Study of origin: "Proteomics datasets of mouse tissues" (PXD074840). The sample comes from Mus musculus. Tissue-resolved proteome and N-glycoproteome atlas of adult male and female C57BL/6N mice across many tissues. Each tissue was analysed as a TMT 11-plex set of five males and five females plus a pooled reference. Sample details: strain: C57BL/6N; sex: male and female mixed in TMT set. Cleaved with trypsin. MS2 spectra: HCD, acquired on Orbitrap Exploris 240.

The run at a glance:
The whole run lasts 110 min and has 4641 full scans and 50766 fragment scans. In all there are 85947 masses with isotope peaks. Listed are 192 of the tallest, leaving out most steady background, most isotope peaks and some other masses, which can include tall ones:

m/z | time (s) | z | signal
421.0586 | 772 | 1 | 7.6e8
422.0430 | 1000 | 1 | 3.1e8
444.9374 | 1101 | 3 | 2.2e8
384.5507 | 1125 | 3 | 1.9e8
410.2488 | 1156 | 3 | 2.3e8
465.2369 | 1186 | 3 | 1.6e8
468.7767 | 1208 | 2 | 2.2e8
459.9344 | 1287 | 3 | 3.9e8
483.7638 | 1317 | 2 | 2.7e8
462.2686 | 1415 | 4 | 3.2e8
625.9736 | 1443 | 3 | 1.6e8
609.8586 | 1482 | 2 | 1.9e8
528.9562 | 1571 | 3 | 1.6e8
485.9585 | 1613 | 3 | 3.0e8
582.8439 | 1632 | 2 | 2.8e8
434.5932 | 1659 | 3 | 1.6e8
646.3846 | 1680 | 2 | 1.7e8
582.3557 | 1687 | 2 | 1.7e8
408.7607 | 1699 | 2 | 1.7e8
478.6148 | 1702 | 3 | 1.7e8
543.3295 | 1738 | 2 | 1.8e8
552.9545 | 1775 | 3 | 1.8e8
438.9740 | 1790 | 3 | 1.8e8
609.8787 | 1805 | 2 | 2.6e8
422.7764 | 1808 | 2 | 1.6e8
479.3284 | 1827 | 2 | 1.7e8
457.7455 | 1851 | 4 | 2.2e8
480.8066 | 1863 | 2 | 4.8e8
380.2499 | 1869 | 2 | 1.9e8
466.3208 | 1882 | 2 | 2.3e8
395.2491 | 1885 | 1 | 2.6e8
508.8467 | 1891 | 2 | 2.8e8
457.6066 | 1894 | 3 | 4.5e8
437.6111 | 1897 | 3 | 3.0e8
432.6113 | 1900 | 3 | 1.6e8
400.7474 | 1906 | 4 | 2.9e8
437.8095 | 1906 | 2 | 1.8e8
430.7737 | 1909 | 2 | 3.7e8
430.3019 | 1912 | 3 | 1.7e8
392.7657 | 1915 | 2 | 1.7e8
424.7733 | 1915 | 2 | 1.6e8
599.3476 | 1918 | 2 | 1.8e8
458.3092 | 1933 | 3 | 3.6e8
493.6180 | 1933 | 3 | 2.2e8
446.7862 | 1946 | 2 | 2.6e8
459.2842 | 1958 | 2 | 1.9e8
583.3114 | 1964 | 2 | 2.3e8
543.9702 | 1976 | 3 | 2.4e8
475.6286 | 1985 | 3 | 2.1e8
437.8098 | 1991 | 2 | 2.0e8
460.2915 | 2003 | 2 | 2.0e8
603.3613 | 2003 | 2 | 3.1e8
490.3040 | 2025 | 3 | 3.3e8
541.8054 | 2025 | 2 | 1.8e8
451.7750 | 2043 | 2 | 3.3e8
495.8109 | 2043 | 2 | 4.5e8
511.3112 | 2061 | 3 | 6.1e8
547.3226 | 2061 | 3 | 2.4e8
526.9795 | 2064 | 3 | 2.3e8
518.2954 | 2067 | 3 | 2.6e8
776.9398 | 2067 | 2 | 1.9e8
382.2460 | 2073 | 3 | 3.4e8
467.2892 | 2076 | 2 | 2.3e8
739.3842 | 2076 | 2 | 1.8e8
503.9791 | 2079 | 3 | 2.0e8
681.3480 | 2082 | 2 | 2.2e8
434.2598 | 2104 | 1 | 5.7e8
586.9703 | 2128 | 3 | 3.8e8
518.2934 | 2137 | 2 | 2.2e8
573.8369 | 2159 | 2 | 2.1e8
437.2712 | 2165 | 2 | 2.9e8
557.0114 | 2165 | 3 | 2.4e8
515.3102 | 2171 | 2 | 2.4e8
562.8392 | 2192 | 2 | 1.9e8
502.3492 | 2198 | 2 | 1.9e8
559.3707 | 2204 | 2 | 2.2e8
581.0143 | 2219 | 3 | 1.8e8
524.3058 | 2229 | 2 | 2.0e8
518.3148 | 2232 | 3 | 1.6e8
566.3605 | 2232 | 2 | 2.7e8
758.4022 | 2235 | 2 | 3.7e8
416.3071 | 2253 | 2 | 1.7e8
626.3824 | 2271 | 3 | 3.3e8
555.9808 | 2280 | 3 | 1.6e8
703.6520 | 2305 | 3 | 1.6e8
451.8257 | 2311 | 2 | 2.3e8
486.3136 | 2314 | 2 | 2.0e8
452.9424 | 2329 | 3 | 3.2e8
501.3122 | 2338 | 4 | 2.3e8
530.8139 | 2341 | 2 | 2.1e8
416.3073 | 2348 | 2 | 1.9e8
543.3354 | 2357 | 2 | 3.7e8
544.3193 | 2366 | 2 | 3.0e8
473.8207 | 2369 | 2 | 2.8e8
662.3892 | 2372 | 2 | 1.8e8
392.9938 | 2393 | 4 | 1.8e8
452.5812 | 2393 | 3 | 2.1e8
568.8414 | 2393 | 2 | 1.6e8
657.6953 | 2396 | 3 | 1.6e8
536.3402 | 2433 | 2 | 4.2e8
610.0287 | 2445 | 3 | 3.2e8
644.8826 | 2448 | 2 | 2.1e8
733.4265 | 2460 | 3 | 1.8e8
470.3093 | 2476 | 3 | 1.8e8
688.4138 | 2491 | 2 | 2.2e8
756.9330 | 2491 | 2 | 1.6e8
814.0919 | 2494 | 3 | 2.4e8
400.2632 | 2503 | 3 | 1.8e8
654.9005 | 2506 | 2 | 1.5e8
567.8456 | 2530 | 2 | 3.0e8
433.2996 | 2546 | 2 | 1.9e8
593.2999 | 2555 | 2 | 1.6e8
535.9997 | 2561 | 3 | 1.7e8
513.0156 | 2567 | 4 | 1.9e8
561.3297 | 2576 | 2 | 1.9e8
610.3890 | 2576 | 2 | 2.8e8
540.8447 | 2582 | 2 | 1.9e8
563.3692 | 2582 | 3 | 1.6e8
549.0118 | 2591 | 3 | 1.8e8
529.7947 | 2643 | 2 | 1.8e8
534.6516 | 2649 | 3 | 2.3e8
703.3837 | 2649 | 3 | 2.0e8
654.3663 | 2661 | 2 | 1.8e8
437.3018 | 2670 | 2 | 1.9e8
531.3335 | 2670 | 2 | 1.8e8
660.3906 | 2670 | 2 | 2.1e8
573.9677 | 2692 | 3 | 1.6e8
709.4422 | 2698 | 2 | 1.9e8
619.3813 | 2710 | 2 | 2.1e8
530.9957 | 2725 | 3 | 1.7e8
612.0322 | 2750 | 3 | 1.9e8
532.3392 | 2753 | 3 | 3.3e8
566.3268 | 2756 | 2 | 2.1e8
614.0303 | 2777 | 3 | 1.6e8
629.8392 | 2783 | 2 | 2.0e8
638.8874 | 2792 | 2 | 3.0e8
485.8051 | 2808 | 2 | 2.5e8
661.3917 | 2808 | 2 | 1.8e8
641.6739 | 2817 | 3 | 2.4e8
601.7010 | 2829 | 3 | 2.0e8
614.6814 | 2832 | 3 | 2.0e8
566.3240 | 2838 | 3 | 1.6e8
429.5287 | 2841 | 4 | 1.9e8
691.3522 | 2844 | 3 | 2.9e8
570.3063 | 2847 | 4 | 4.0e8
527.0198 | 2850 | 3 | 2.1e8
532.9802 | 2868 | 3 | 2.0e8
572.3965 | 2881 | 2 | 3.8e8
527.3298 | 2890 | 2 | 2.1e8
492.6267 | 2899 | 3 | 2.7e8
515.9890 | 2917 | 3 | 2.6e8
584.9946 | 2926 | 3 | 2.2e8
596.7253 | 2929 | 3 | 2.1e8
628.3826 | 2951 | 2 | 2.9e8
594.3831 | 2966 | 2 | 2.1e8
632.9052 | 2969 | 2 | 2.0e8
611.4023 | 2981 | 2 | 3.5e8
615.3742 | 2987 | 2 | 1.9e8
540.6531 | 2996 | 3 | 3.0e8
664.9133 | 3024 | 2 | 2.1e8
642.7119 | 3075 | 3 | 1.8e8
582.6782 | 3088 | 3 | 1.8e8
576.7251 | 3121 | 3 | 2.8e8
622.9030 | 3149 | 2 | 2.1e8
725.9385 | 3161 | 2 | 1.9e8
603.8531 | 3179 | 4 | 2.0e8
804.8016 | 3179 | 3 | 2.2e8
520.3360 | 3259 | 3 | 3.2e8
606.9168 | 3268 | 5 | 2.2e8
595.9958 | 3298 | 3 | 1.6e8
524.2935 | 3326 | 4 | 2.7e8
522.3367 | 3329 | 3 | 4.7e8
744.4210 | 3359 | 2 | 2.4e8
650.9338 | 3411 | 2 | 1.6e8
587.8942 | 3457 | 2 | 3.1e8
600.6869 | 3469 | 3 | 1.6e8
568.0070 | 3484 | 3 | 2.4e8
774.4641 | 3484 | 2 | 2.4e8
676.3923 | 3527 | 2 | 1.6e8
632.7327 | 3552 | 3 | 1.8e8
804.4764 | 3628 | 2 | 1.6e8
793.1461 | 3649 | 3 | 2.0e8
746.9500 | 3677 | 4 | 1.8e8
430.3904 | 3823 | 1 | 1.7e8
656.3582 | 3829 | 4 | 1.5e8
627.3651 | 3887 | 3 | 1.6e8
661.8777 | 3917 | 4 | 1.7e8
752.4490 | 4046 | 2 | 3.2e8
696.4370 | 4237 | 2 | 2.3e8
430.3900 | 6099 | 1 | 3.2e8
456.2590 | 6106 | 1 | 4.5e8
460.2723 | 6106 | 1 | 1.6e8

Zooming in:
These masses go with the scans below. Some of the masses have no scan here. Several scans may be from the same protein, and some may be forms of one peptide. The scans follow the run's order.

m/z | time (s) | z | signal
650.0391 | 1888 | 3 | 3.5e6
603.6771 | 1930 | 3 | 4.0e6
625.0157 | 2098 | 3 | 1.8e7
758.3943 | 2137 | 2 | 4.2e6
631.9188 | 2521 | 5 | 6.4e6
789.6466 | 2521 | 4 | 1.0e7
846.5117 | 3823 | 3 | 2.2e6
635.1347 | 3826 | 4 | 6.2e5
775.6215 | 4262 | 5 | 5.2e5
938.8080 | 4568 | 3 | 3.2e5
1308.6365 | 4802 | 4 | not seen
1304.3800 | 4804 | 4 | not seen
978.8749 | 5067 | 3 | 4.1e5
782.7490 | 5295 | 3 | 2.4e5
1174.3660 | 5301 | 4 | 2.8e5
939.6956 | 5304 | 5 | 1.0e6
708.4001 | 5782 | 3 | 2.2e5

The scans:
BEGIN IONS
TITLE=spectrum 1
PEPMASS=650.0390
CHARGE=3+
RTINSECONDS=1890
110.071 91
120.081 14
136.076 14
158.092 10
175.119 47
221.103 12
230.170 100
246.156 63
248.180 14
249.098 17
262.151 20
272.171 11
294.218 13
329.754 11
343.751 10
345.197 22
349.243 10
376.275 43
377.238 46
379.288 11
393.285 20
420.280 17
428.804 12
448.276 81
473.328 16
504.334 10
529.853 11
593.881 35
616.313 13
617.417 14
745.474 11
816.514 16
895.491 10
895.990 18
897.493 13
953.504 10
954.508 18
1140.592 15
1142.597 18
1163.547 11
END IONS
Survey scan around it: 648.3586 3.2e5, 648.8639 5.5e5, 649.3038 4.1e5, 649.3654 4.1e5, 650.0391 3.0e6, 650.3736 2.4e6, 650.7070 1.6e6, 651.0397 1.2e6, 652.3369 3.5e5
Best hit: (tmt)-K(tmt)VVATTQMQAADAR (0.99)
Explained peaks: 158.092 y1-17, 175.119 y1, 230.170 tag ion, 246.156 y2, 294.218 b1^2, 343.751 b2^2, 393.285 b3^2, 428.804 b4^2, 529.853 b6^2, 593.881 b7^2, 1163.547 y11

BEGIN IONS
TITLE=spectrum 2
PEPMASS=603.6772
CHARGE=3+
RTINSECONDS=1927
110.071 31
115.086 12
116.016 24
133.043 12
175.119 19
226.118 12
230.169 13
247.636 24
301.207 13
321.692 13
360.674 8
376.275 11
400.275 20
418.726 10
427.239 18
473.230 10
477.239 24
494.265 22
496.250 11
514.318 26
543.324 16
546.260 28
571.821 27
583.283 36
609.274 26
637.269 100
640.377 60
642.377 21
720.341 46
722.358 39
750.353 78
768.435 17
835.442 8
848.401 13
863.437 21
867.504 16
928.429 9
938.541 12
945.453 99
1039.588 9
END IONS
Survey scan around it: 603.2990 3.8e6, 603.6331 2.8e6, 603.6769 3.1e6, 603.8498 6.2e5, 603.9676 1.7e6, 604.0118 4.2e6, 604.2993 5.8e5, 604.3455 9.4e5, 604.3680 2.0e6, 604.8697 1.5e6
Best hit: (tmt)-AVNQQTAVQPPATVR (0.99)
Explained peaks: 175.119 y1, 230.169 tag ion, 301.207 b1, 400.275 b2, 514.318 b3, 543.324 y5, 640.377 y6, 642.377 b4, 768.435 y7, 867.504 y8, 938.541 y9, 1039.588 y10
Probably mixed in: (tmt)-SC(cam)C(cam)LIPQHSGTYR (3+, m/z 603.30): 496.250 y4, 583.283 y5, 720.341 y6, 848.401 y7, 945.453 y8

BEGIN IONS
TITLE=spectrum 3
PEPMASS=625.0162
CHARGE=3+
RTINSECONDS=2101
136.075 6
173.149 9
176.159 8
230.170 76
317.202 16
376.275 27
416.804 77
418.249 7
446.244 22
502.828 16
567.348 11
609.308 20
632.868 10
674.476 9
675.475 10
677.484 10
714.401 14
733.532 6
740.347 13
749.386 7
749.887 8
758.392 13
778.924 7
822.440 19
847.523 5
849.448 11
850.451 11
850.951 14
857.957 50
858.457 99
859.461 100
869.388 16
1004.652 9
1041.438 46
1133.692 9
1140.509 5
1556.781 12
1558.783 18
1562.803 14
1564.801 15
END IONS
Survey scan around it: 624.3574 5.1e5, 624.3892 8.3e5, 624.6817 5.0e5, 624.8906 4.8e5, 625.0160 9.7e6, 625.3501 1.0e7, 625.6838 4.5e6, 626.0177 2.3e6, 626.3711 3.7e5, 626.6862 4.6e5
Best hit: (tmt)-SEYMEGDVK(tmt)K(tmt) (0.99)
Explained peaks: 136.075 immonium Y, 230.170 tag ion, 317.202 b1, 376.275 y1, 416.804 y3^2, 418.249 a2, 446.244 b2, 502.828 y5^2, 567.348 y6^2, 609.308 b3, 632.868 y7^2, 714.401 y8^2, 733.532 y2, 740.347 b4, 749.386 b9^2, 749.887 b9^2+i, 778.924 y9^2, 869.388 b5, 1004.652 y5, 1041.438 b7, 1133.692 y6, 1140.509 b8

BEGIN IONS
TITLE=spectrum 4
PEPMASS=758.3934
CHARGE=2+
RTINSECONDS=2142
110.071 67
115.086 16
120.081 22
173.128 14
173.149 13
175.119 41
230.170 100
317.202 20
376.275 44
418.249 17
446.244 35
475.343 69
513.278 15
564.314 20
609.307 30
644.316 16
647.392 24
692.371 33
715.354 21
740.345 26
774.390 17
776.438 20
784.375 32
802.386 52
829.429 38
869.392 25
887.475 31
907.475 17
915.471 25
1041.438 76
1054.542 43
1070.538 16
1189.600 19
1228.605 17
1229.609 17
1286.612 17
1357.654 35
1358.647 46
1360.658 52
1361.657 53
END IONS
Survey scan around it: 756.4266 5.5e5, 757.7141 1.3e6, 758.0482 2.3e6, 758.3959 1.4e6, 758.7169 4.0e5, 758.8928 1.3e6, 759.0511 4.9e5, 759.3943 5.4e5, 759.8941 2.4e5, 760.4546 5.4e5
Compared with scan 3, the neutral mass is about 357.25 Da lighter. The peaks in common include that scan's b1, b2, b3, b4, b5, b7 and y1. Moved by the same mass: that scan's y5 to 647.392 (y4 here), y6 to 776.438 (y5 here).
Best hit: (tmt)-SEYMEGDVK(tmt) (0.99)
Explained peaks: 230.170 tag ion, 317.202 b1, 376.275 y1, 418.249 a2, 446.244 b2, 475.343 y2, 609.307 b3, 647.392 y4, 740.345 b4, 776.438 y5, 869.392 b5, 907.475 y6, 1041.438 b7, 1070.538 y7

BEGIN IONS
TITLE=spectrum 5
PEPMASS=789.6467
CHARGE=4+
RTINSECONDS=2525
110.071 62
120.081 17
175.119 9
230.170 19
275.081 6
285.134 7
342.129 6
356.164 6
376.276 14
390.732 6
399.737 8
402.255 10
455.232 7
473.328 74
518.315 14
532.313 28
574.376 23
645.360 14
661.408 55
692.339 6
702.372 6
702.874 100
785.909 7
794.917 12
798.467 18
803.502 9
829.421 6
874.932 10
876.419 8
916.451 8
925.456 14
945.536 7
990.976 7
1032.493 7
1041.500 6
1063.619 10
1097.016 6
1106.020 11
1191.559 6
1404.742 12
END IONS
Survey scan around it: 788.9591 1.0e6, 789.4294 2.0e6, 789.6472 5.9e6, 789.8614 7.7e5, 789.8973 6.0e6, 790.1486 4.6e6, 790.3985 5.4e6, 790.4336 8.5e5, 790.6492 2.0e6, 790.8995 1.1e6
Best hit: (tmt)-ESK(tmt)PYPEDPSC(cam)TMTEFHSTPK(tmt) (0.99)
Explained peaks: 110.071 immonium H, 120.081 immonium F, 230.170 tag ion, 285.134 internal FH, 342.129 internal PED, 376.276 y1, 390.732 y5-18^2, 399.737 y5^2, 402.255 b3^2, 473.328 y2, 532.313 b5^2, 574.376 y3, 645.360 b7^2, 661.408 y4, 702.874 b8^2, 785.909 b10-18^2, 794.917 b10^2, 798.467 y5, 803.502 b3, 874.932 b11^2, 876.419 y13^2, 916.451 b12-18^2, 925.456 b12^2, 945.536 y6, 990.976 b13^2, 1032.493 b14-18^2, 1041.500 b14^2, 1063.619 b5, 1097.016 b15-18^2, 1106.020 b15^2, 1404.742 b8

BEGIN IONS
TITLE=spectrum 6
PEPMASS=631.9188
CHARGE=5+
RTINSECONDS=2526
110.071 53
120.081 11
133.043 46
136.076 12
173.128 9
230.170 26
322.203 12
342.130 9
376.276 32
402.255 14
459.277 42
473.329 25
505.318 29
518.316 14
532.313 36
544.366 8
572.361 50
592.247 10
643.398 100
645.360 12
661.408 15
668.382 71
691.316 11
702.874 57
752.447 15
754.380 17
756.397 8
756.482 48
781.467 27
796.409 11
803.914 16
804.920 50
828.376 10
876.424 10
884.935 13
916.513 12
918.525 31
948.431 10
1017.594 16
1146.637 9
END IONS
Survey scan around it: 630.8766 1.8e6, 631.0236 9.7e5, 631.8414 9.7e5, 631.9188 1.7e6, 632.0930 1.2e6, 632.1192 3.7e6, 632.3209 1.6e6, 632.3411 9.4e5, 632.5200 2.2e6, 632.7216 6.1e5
The same neutral mass as scan 5, at another charge and at about the same time. Shared peaks include scan 5's b3^2, b5^2, b7^2, b8^2, y1, y2, y4 and y13^2.
Best hit: (tmt)-ESK(tmt)PYPEDPSC(cam)TMTEFHSTPK(tmt) (0.90)
Explained peaks: 110.071 immonium H, 120.081 immonium F, 133.043 immonium C(cam), 136.076 immonium Y, 230.170 tag ion, 322.203 y4-18^2, 342.130 internal PED, 376.276 y1, 402.255 b3^2, 473.329 y2, 532.313 b5^2, 643.398 y4-18, 645.360 b7^2, 661.408 y4, 702.874 b8^2, 876.424 y13^2

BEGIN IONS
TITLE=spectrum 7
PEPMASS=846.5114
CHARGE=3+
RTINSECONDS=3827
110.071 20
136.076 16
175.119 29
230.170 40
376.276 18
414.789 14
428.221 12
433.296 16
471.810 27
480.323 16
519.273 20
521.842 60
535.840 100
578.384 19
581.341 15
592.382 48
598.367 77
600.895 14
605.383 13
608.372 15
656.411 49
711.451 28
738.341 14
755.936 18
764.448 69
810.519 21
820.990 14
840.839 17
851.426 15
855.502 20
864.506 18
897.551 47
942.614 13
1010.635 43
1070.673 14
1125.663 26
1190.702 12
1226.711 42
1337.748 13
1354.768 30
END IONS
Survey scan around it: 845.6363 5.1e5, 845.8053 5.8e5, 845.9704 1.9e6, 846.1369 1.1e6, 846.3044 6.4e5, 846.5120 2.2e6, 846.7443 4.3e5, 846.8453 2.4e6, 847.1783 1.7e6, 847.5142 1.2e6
Best hit: (tmt)-K(tmt)LQNQLQTDLSVIPVINR (0.99)
Explained peaks: 175.119 y1, 230.170 tag ion, 414.789 b3^2, 471.810 b4^2, 535.840 b5^2, 581.341 y5-17, 592.382 b6^2, 598.367 y5, 656.411 b7^2, 711.451 y6, 755.936 b9-17^2, 764.448 b9^2, 810.519 y7, 820.990 b10^2, 840.839 prec-17^3, 855.502 b11-18^2, 864.506 b11^2, 897.551 y8, 942.614 b4, 1010.635 y9, 1070.673 b5, 1125.663 y10, 1226.711 y11, 1337.748 y12-17, 1354.768 y12

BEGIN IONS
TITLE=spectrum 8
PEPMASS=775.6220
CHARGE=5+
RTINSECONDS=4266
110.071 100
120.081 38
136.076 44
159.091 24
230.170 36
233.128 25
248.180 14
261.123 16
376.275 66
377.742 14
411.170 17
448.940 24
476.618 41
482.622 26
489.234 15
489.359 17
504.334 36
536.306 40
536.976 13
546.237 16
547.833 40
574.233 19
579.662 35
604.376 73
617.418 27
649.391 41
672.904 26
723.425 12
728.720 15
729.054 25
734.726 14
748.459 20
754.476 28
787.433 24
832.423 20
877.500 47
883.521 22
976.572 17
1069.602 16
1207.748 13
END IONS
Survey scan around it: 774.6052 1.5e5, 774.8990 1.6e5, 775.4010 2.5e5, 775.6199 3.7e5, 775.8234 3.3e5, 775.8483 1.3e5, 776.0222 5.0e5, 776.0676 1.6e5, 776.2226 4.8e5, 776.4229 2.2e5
Best hit: (tmt)-K(tmt)GLSSYLHTYQYSNTVYLDLWEHLQK(tmt) (0.99)
Explained peaks: 110.071 immonium H, 136.076 immonium Y, 159.091 immonium W, 230.170 tag ion, 376.275 y1, 377.742 y4^2, 448.940 b8^3, 482.622 b9^3, 504.334 y2, 536.976 b10^3, 547.833 b6^2, 579.662 b11^3, 604.376 b7^2, 617.418 y3, 672.904 b8^2, 723.425 b9^2, 734.726 b15^3, 754.476 y4, 787.433 y10^2, 883.521 y5, 1069.602 y6, 1207.748 b7

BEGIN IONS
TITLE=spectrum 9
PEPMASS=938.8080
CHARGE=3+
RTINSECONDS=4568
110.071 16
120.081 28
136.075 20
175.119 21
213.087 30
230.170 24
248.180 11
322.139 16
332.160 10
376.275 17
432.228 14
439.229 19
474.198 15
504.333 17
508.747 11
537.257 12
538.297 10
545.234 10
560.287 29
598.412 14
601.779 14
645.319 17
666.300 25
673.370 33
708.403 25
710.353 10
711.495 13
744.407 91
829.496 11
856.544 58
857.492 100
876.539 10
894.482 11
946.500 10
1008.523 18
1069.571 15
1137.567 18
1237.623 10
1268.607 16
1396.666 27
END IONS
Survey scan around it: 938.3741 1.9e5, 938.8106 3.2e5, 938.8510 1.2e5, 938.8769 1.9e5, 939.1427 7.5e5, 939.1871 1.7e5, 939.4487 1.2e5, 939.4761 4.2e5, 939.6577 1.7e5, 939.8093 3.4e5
Best hit: (tmt)-SDQIALPDFNAGAM(ox)ENWGLVTYR picked at isotope +1 (0.70); (tmt)-SDQIALP(ox)DFNAGAMENWGLVTYR picked at isotope +1 (0.15); other (0.15)
Too few site-determining ions to place the modification firmly.
Explained peaks (top candidate): 120.081 immonium F, 136.075 immonium Y, 175.119 y1, 213.087 internal PD, 230.170 tag ion, 432.228 b2, 439.229 y3, 474.198 internal PDFN, 538.297 y4, 545.234 internal PDFNA, 560.287 b3, 673.370 b4, 708.403 y6, 744.407 b5, 829.496 a6, 857.492 b6, 894.482 y7, 1008.523 y8, 1069.571 b8, 1137.567 y9

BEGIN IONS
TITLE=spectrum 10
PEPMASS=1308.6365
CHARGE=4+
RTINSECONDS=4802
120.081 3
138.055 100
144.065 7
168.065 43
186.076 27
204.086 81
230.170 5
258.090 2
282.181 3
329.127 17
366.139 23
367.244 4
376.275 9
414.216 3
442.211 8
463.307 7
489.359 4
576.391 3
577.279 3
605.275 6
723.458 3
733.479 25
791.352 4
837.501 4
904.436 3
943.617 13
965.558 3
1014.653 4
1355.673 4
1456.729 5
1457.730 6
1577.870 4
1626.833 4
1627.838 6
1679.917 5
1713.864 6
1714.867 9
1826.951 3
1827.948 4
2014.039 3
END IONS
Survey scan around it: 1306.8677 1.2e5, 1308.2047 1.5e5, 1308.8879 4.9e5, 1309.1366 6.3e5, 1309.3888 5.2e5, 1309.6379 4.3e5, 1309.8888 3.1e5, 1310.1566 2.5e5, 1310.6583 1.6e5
Best hit: unknown

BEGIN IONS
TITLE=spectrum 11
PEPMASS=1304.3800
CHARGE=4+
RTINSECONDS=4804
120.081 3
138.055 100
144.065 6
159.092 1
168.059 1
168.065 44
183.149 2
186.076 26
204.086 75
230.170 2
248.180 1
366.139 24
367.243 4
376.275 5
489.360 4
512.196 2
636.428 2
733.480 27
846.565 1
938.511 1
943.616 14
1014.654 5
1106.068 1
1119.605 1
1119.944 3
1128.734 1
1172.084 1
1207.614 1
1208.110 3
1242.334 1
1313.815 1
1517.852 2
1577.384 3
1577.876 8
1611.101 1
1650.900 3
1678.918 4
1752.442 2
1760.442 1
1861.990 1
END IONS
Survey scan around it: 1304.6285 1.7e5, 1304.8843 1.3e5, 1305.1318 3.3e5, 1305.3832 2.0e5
Best hit: (tmt)-SNVTRPSEFNYIWIAPIPFLK(tmt) carrying about 2264 Da of N-glycan of unsettled composition (0.90)
Explained peaks: 120.081 immonium F, 138.055 oxonium HexNAc fragment, 144.065 oxonium HexNAc fragment, 159.092 immonium W, 168.065 oxonium HexNAc-2H2O, 186.076 oxonium HexNAc-H2O, 204.086 oxonium HexNAc, 230.170 tag ion, 366.139 oxonium HexHexNAc, 367.243 y4^2, 376.275 y1, 489.360 y2, 512.196 oxonium HexHexNAcFuc, 636.428 y3, 733.480 y4, 846.565 y5, 943.616 y6, 1014.654 y7, 1119.605 Y2^3, 1119.944 Y2^3+i, 1313.815 y9, 1577.384 Y1^2, 1577.876 Y1^2+i, 1678.918 Y2^2

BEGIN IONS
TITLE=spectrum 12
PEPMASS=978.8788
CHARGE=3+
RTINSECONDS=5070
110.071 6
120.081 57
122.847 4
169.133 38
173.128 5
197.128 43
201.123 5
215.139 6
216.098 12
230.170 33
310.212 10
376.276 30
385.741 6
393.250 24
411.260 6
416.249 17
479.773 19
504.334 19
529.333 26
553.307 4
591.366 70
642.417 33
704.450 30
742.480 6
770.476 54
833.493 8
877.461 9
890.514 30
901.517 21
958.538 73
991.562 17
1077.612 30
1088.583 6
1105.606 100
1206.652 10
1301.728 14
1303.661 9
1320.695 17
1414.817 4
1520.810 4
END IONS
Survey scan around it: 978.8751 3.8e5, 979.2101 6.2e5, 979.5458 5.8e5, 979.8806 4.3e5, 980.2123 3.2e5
Best hit: (tmt)-WILQMGFPVITVNTNTGEISQK(tmt) (0.99)
Explained peaks: 120.081 immonium F, 169.133 internal PV-28, 173.128 internal TV-28, 197.128 internal PV, 201.123 internal TV, 215.139 internal IT, 216.098 internal NT, 230.170 tag ion, 310.212 internal PVI, 376.276 y1, 411.260 internal PVIT, 416.249 b1, 504.334 y2, 529.333 b2, 553.307 y8^2, 591.366 y3, 642.417 b3, 704.450 y4, 742.480 a4, 770.476 b4, 833.493 y5, 890.514 y6, 901.517 b5, 958.538 b6, 991.562 y7, 1077.612 a7, 1088.583 b7-17, 1105.606 b7, 1206.652 y9, 1301.728 b9, 1303.661 y10-17, 1320.695 y10, 1414.817 b10, 1520.810 y12

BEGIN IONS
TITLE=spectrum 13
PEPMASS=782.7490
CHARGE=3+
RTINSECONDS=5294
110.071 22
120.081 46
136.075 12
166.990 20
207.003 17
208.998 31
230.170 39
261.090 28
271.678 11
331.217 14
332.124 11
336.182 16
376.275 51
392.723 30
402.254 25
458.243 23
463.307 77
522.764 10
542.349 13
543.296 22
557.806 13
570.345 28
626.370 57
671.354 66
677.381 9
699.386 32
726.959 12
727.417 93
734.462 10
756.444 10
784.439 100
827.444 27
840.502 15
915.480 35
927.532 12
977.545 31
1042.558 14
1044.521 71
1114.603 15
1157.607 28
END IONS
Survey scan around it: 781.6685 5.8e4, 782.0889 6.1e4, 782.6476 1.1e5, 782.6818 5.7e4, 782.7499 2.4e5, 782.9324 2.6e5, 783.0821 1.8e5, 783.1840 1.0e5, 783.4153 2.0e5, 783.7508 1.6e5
Best hit: (tmt)-TPDQIMELFDSITYSK(tmt) (0.99)
Explained peaks: 120.081 immonium F, 136.075 immonium Y, 230.170 tag ion, 261.090 internal ME, 331.217 b1, 376.275 y1, 463.307 y2, 543.296 b3, 626.370 y3, 671.354 b4, 727.417 y4, 756.444 a5, 784.439 b5, 840.502 y5, 915.480 b6, 927.532 y6, 1042.558 y7, 1044.521 b7, 1157.607 b8

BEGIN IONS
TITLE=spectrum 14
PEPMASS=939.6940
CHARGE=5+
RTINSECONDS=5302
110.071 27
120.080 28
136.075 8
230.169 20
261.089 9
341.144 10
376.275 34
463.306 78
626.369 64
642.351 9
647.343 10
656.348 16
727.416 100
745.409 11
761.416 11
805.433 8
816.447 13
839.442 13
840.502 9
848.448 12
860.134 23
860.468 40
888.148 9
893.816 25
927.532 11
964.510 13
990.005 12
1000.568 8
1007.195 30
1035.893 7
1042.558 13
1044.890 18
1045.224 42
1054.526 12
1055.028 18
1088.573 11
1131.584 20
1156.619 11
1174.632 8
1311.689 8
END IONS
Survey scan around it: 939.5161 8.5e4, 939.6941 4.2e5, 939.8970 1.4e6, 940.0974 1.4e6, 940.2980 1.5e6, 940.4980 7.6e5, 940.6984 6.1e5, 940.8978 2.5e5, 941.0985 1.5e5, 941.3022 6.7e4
Relative to scan 13, the neutral mass is about 2348.21 Da heavier. Shared peaks include that scan's y1, y2, y3, y4, y5, y6 and y7.
Best hit: (tmt)-VMAVDALASSHPLSSPADEIK(tmt)TPDQIMELFDSITYSK(tmt) (0.99)
Explained peaks: 110.071 immonium H, 120.080 immonium F, 136.075 immonium Y, 230.169 tag ion, 261.089 internal ME, 341.144 internal PDQ, 376.275 y1, 463.306 y2, 626.369 y3, 647.343 b11-18^2, 656.348 b11^2, 727.416 y4, 745.409 b5, 761.416 b13^2, 816.447 b6, 839.442 b15-18^2, 840.502 y5, 848.448 b15^2, 860.134 b21^3, 860.468 b21^3+i, 893.816 b22^3, 927.532 y6, 964.510 b24^3, 990.005 b18^2, 1000.568 b8, 1007.195 b25^3, 1042.558 y7, 1044.890 b26^3, 1045.224 b26^3+i, 1054.526 b19^2, 1055.028 b19^2+i, 1088.573 b27^3, 1131.584 b28^3, 1156.619 b10-18, 1174.632 b10, 1311.689 b11

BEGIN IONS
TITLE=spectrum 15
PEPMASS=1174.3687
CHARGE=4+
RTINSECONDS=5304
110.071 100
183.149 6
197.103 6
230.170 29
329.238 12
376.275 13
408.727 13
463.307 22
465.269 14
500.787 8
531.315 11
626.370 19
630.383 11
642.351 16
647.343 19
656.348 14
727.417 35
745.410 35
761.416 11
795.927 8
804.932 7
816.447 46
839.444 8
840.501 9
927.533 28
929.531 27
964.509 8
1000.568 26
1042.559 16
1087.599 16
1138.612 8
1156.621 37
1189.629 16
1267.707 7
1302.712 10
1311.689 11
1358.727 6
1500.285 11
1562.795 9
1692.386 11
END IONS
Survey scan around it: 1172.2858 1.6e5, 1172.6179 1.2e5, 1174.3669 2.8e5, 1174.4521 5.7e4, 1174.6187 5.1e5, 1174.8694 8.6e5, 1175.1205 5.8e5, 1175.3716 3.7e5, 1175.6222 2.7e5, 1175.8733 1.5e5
The same neutral mass as scan 14, in a different charge state and at about the same time. The peaks in common include scan 14's b24^3, y1, y2, y3, y4, y5, y6 and y7.
Best hit: (tmt)-VMAVDALASSHPLSSPADEIK(tmt)TPDQIMELFDSITYSK(tmt) (0.99)
Explained peaks: 110.071 immonium H, 230.170 tag ion, 329.238 b1, 376.275 y1, 463.307 y2, 531.315 b3, 626.370 y3, 630.383 b4, 647.343 b11-18^2, 656.348 b11^2, 727.417 y4, 745.410 b5, 761.416 b13^2, 795.927 b14-18^2, 804.932 b14^2, 816.447 b6, 839.444 b15-18^2, 840.501 y5, 927.533 y6, 929.531 b7, 964.509 b24^3, 1000.568 b8, 1042.559 y7, 1087.599 b9, 1156.621 b10-18, 1189.629 y8, 1302.712 y9, 1311.689 b11, 1358.727 y19^2, 1500.285 y22^2, 1562.795 y11, 1692.386 y26^2

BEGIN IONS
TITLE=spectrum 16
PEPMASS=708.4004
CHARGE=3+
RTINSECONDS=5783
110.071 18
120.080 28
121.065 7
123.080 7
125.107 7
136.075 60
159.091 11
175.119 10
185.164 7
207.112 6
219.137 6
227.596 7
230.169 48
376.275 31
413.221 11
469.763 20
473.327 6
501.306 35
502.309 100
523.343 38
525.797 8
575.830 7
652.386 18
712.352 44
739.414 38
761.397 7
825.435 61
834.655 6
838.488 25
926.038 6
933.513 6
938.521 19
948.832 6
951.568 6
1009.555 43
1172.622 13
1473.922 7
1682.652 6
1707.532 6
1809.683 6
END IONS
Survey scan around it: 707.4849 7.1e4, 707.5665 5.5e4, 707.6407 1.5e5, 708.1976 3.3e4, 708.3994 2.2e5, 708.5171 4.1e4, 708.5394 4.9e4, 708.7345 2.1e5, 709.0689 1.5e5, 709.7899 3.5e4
Best hit: (tmt)-MSTYLLAYIVSEFK(tmt) (0.99)
Explained peaks: 120.080 immonium F, 136.075 immonium Y, 230.169 tag ion, 376.275 y1, 523.343 y2, 652.386 y3, 712.352 b4, 739.414 y4, 825.435 b5, 838.488 y5, 938.521 b6, 951.568 y6, 1009.555 b7, 1172.622 b8

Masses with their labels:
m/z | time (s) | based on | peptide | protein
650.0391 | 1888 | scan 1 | (tmt)-K(tmt)VVATTQMQAADAR | Anpep
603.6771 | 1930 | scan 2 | (tmt)-AVNQQTAVQPPATVR | Anpep
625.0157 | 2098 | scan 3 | (tmt)-SEYMEGDVK(tmt)K(tmt) | Anpep
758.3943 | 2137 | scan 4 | (tmt)-SEYMEGDVK(tmt) | Anpep
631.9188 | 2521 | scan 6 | (tmt)-ESK(tmt)PYPEDPSC(cam)TMTEFHSTPK(tmt) | Anpep
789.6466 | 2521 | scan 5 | (tmt)-ESK(tmt)PYPEDPSC(cam)TMTEFHSTPK(tmt) | Anpep
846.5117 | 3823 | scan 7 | (tmt)-K(tmt)LQNQLQTDLSVIPVINR | Anpep
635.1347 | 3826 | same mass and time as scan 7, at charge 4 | (tmt)-K(tmt)LQNQLQTDLSVIPVINR | Anpep
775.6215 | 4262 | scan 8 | (tmt)-K(tmt)GLSSYLHTYQYSNTVYLDLWEHLQK(tmt) | Anpep
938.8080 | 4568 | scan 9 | (tmt)-SDQIALPDFNAGAM(ox)ENWGLVTYR picked at isotope +1 (site uncertain) | Anpep
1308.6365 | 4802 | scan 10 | unknown | -
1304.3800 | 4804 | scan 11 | (tmt)-SNVTRPSEFNYIWIAPIPFLK(tmt) plus an N-glycan near 2264 Da; its composition is open | Anpep
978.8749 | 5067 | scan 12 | (tmt)-WILQMGFPVITVNTNTGEISQK(tmt) | Anpep
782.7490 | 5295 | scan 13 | (tmt)-TPDQIMELFDSITYSK(tmt) | Anpep
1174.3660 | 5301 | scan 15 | (tmt)-VMAVDALASSHPLSSPADEIK(tmt)TPDQIMELFDSITYSK(tmt) | Anpep
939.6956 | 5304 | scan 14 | (tmt)-VMAVDALASSHPLSSPADEIK(tmt)TPDQIMELFDSITYSK(tmt) | Anpep
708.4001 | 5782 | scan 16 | (tmt)-MSTYLLAYIVSEFK(tmt) | Anpep

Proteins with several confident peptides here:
- Scans 1, 2, 3, 4, 5, 6, 7, 8, 9, 11, 12, 13, 14, 15 and 16: 13 peptides of Aminopeptidase N (Anpep, P97449). These scans cover residues 196-218, 253-287, 340-362, 442-478, 497-537, 543-564, 572-592 and 640-657 of its 966 residues.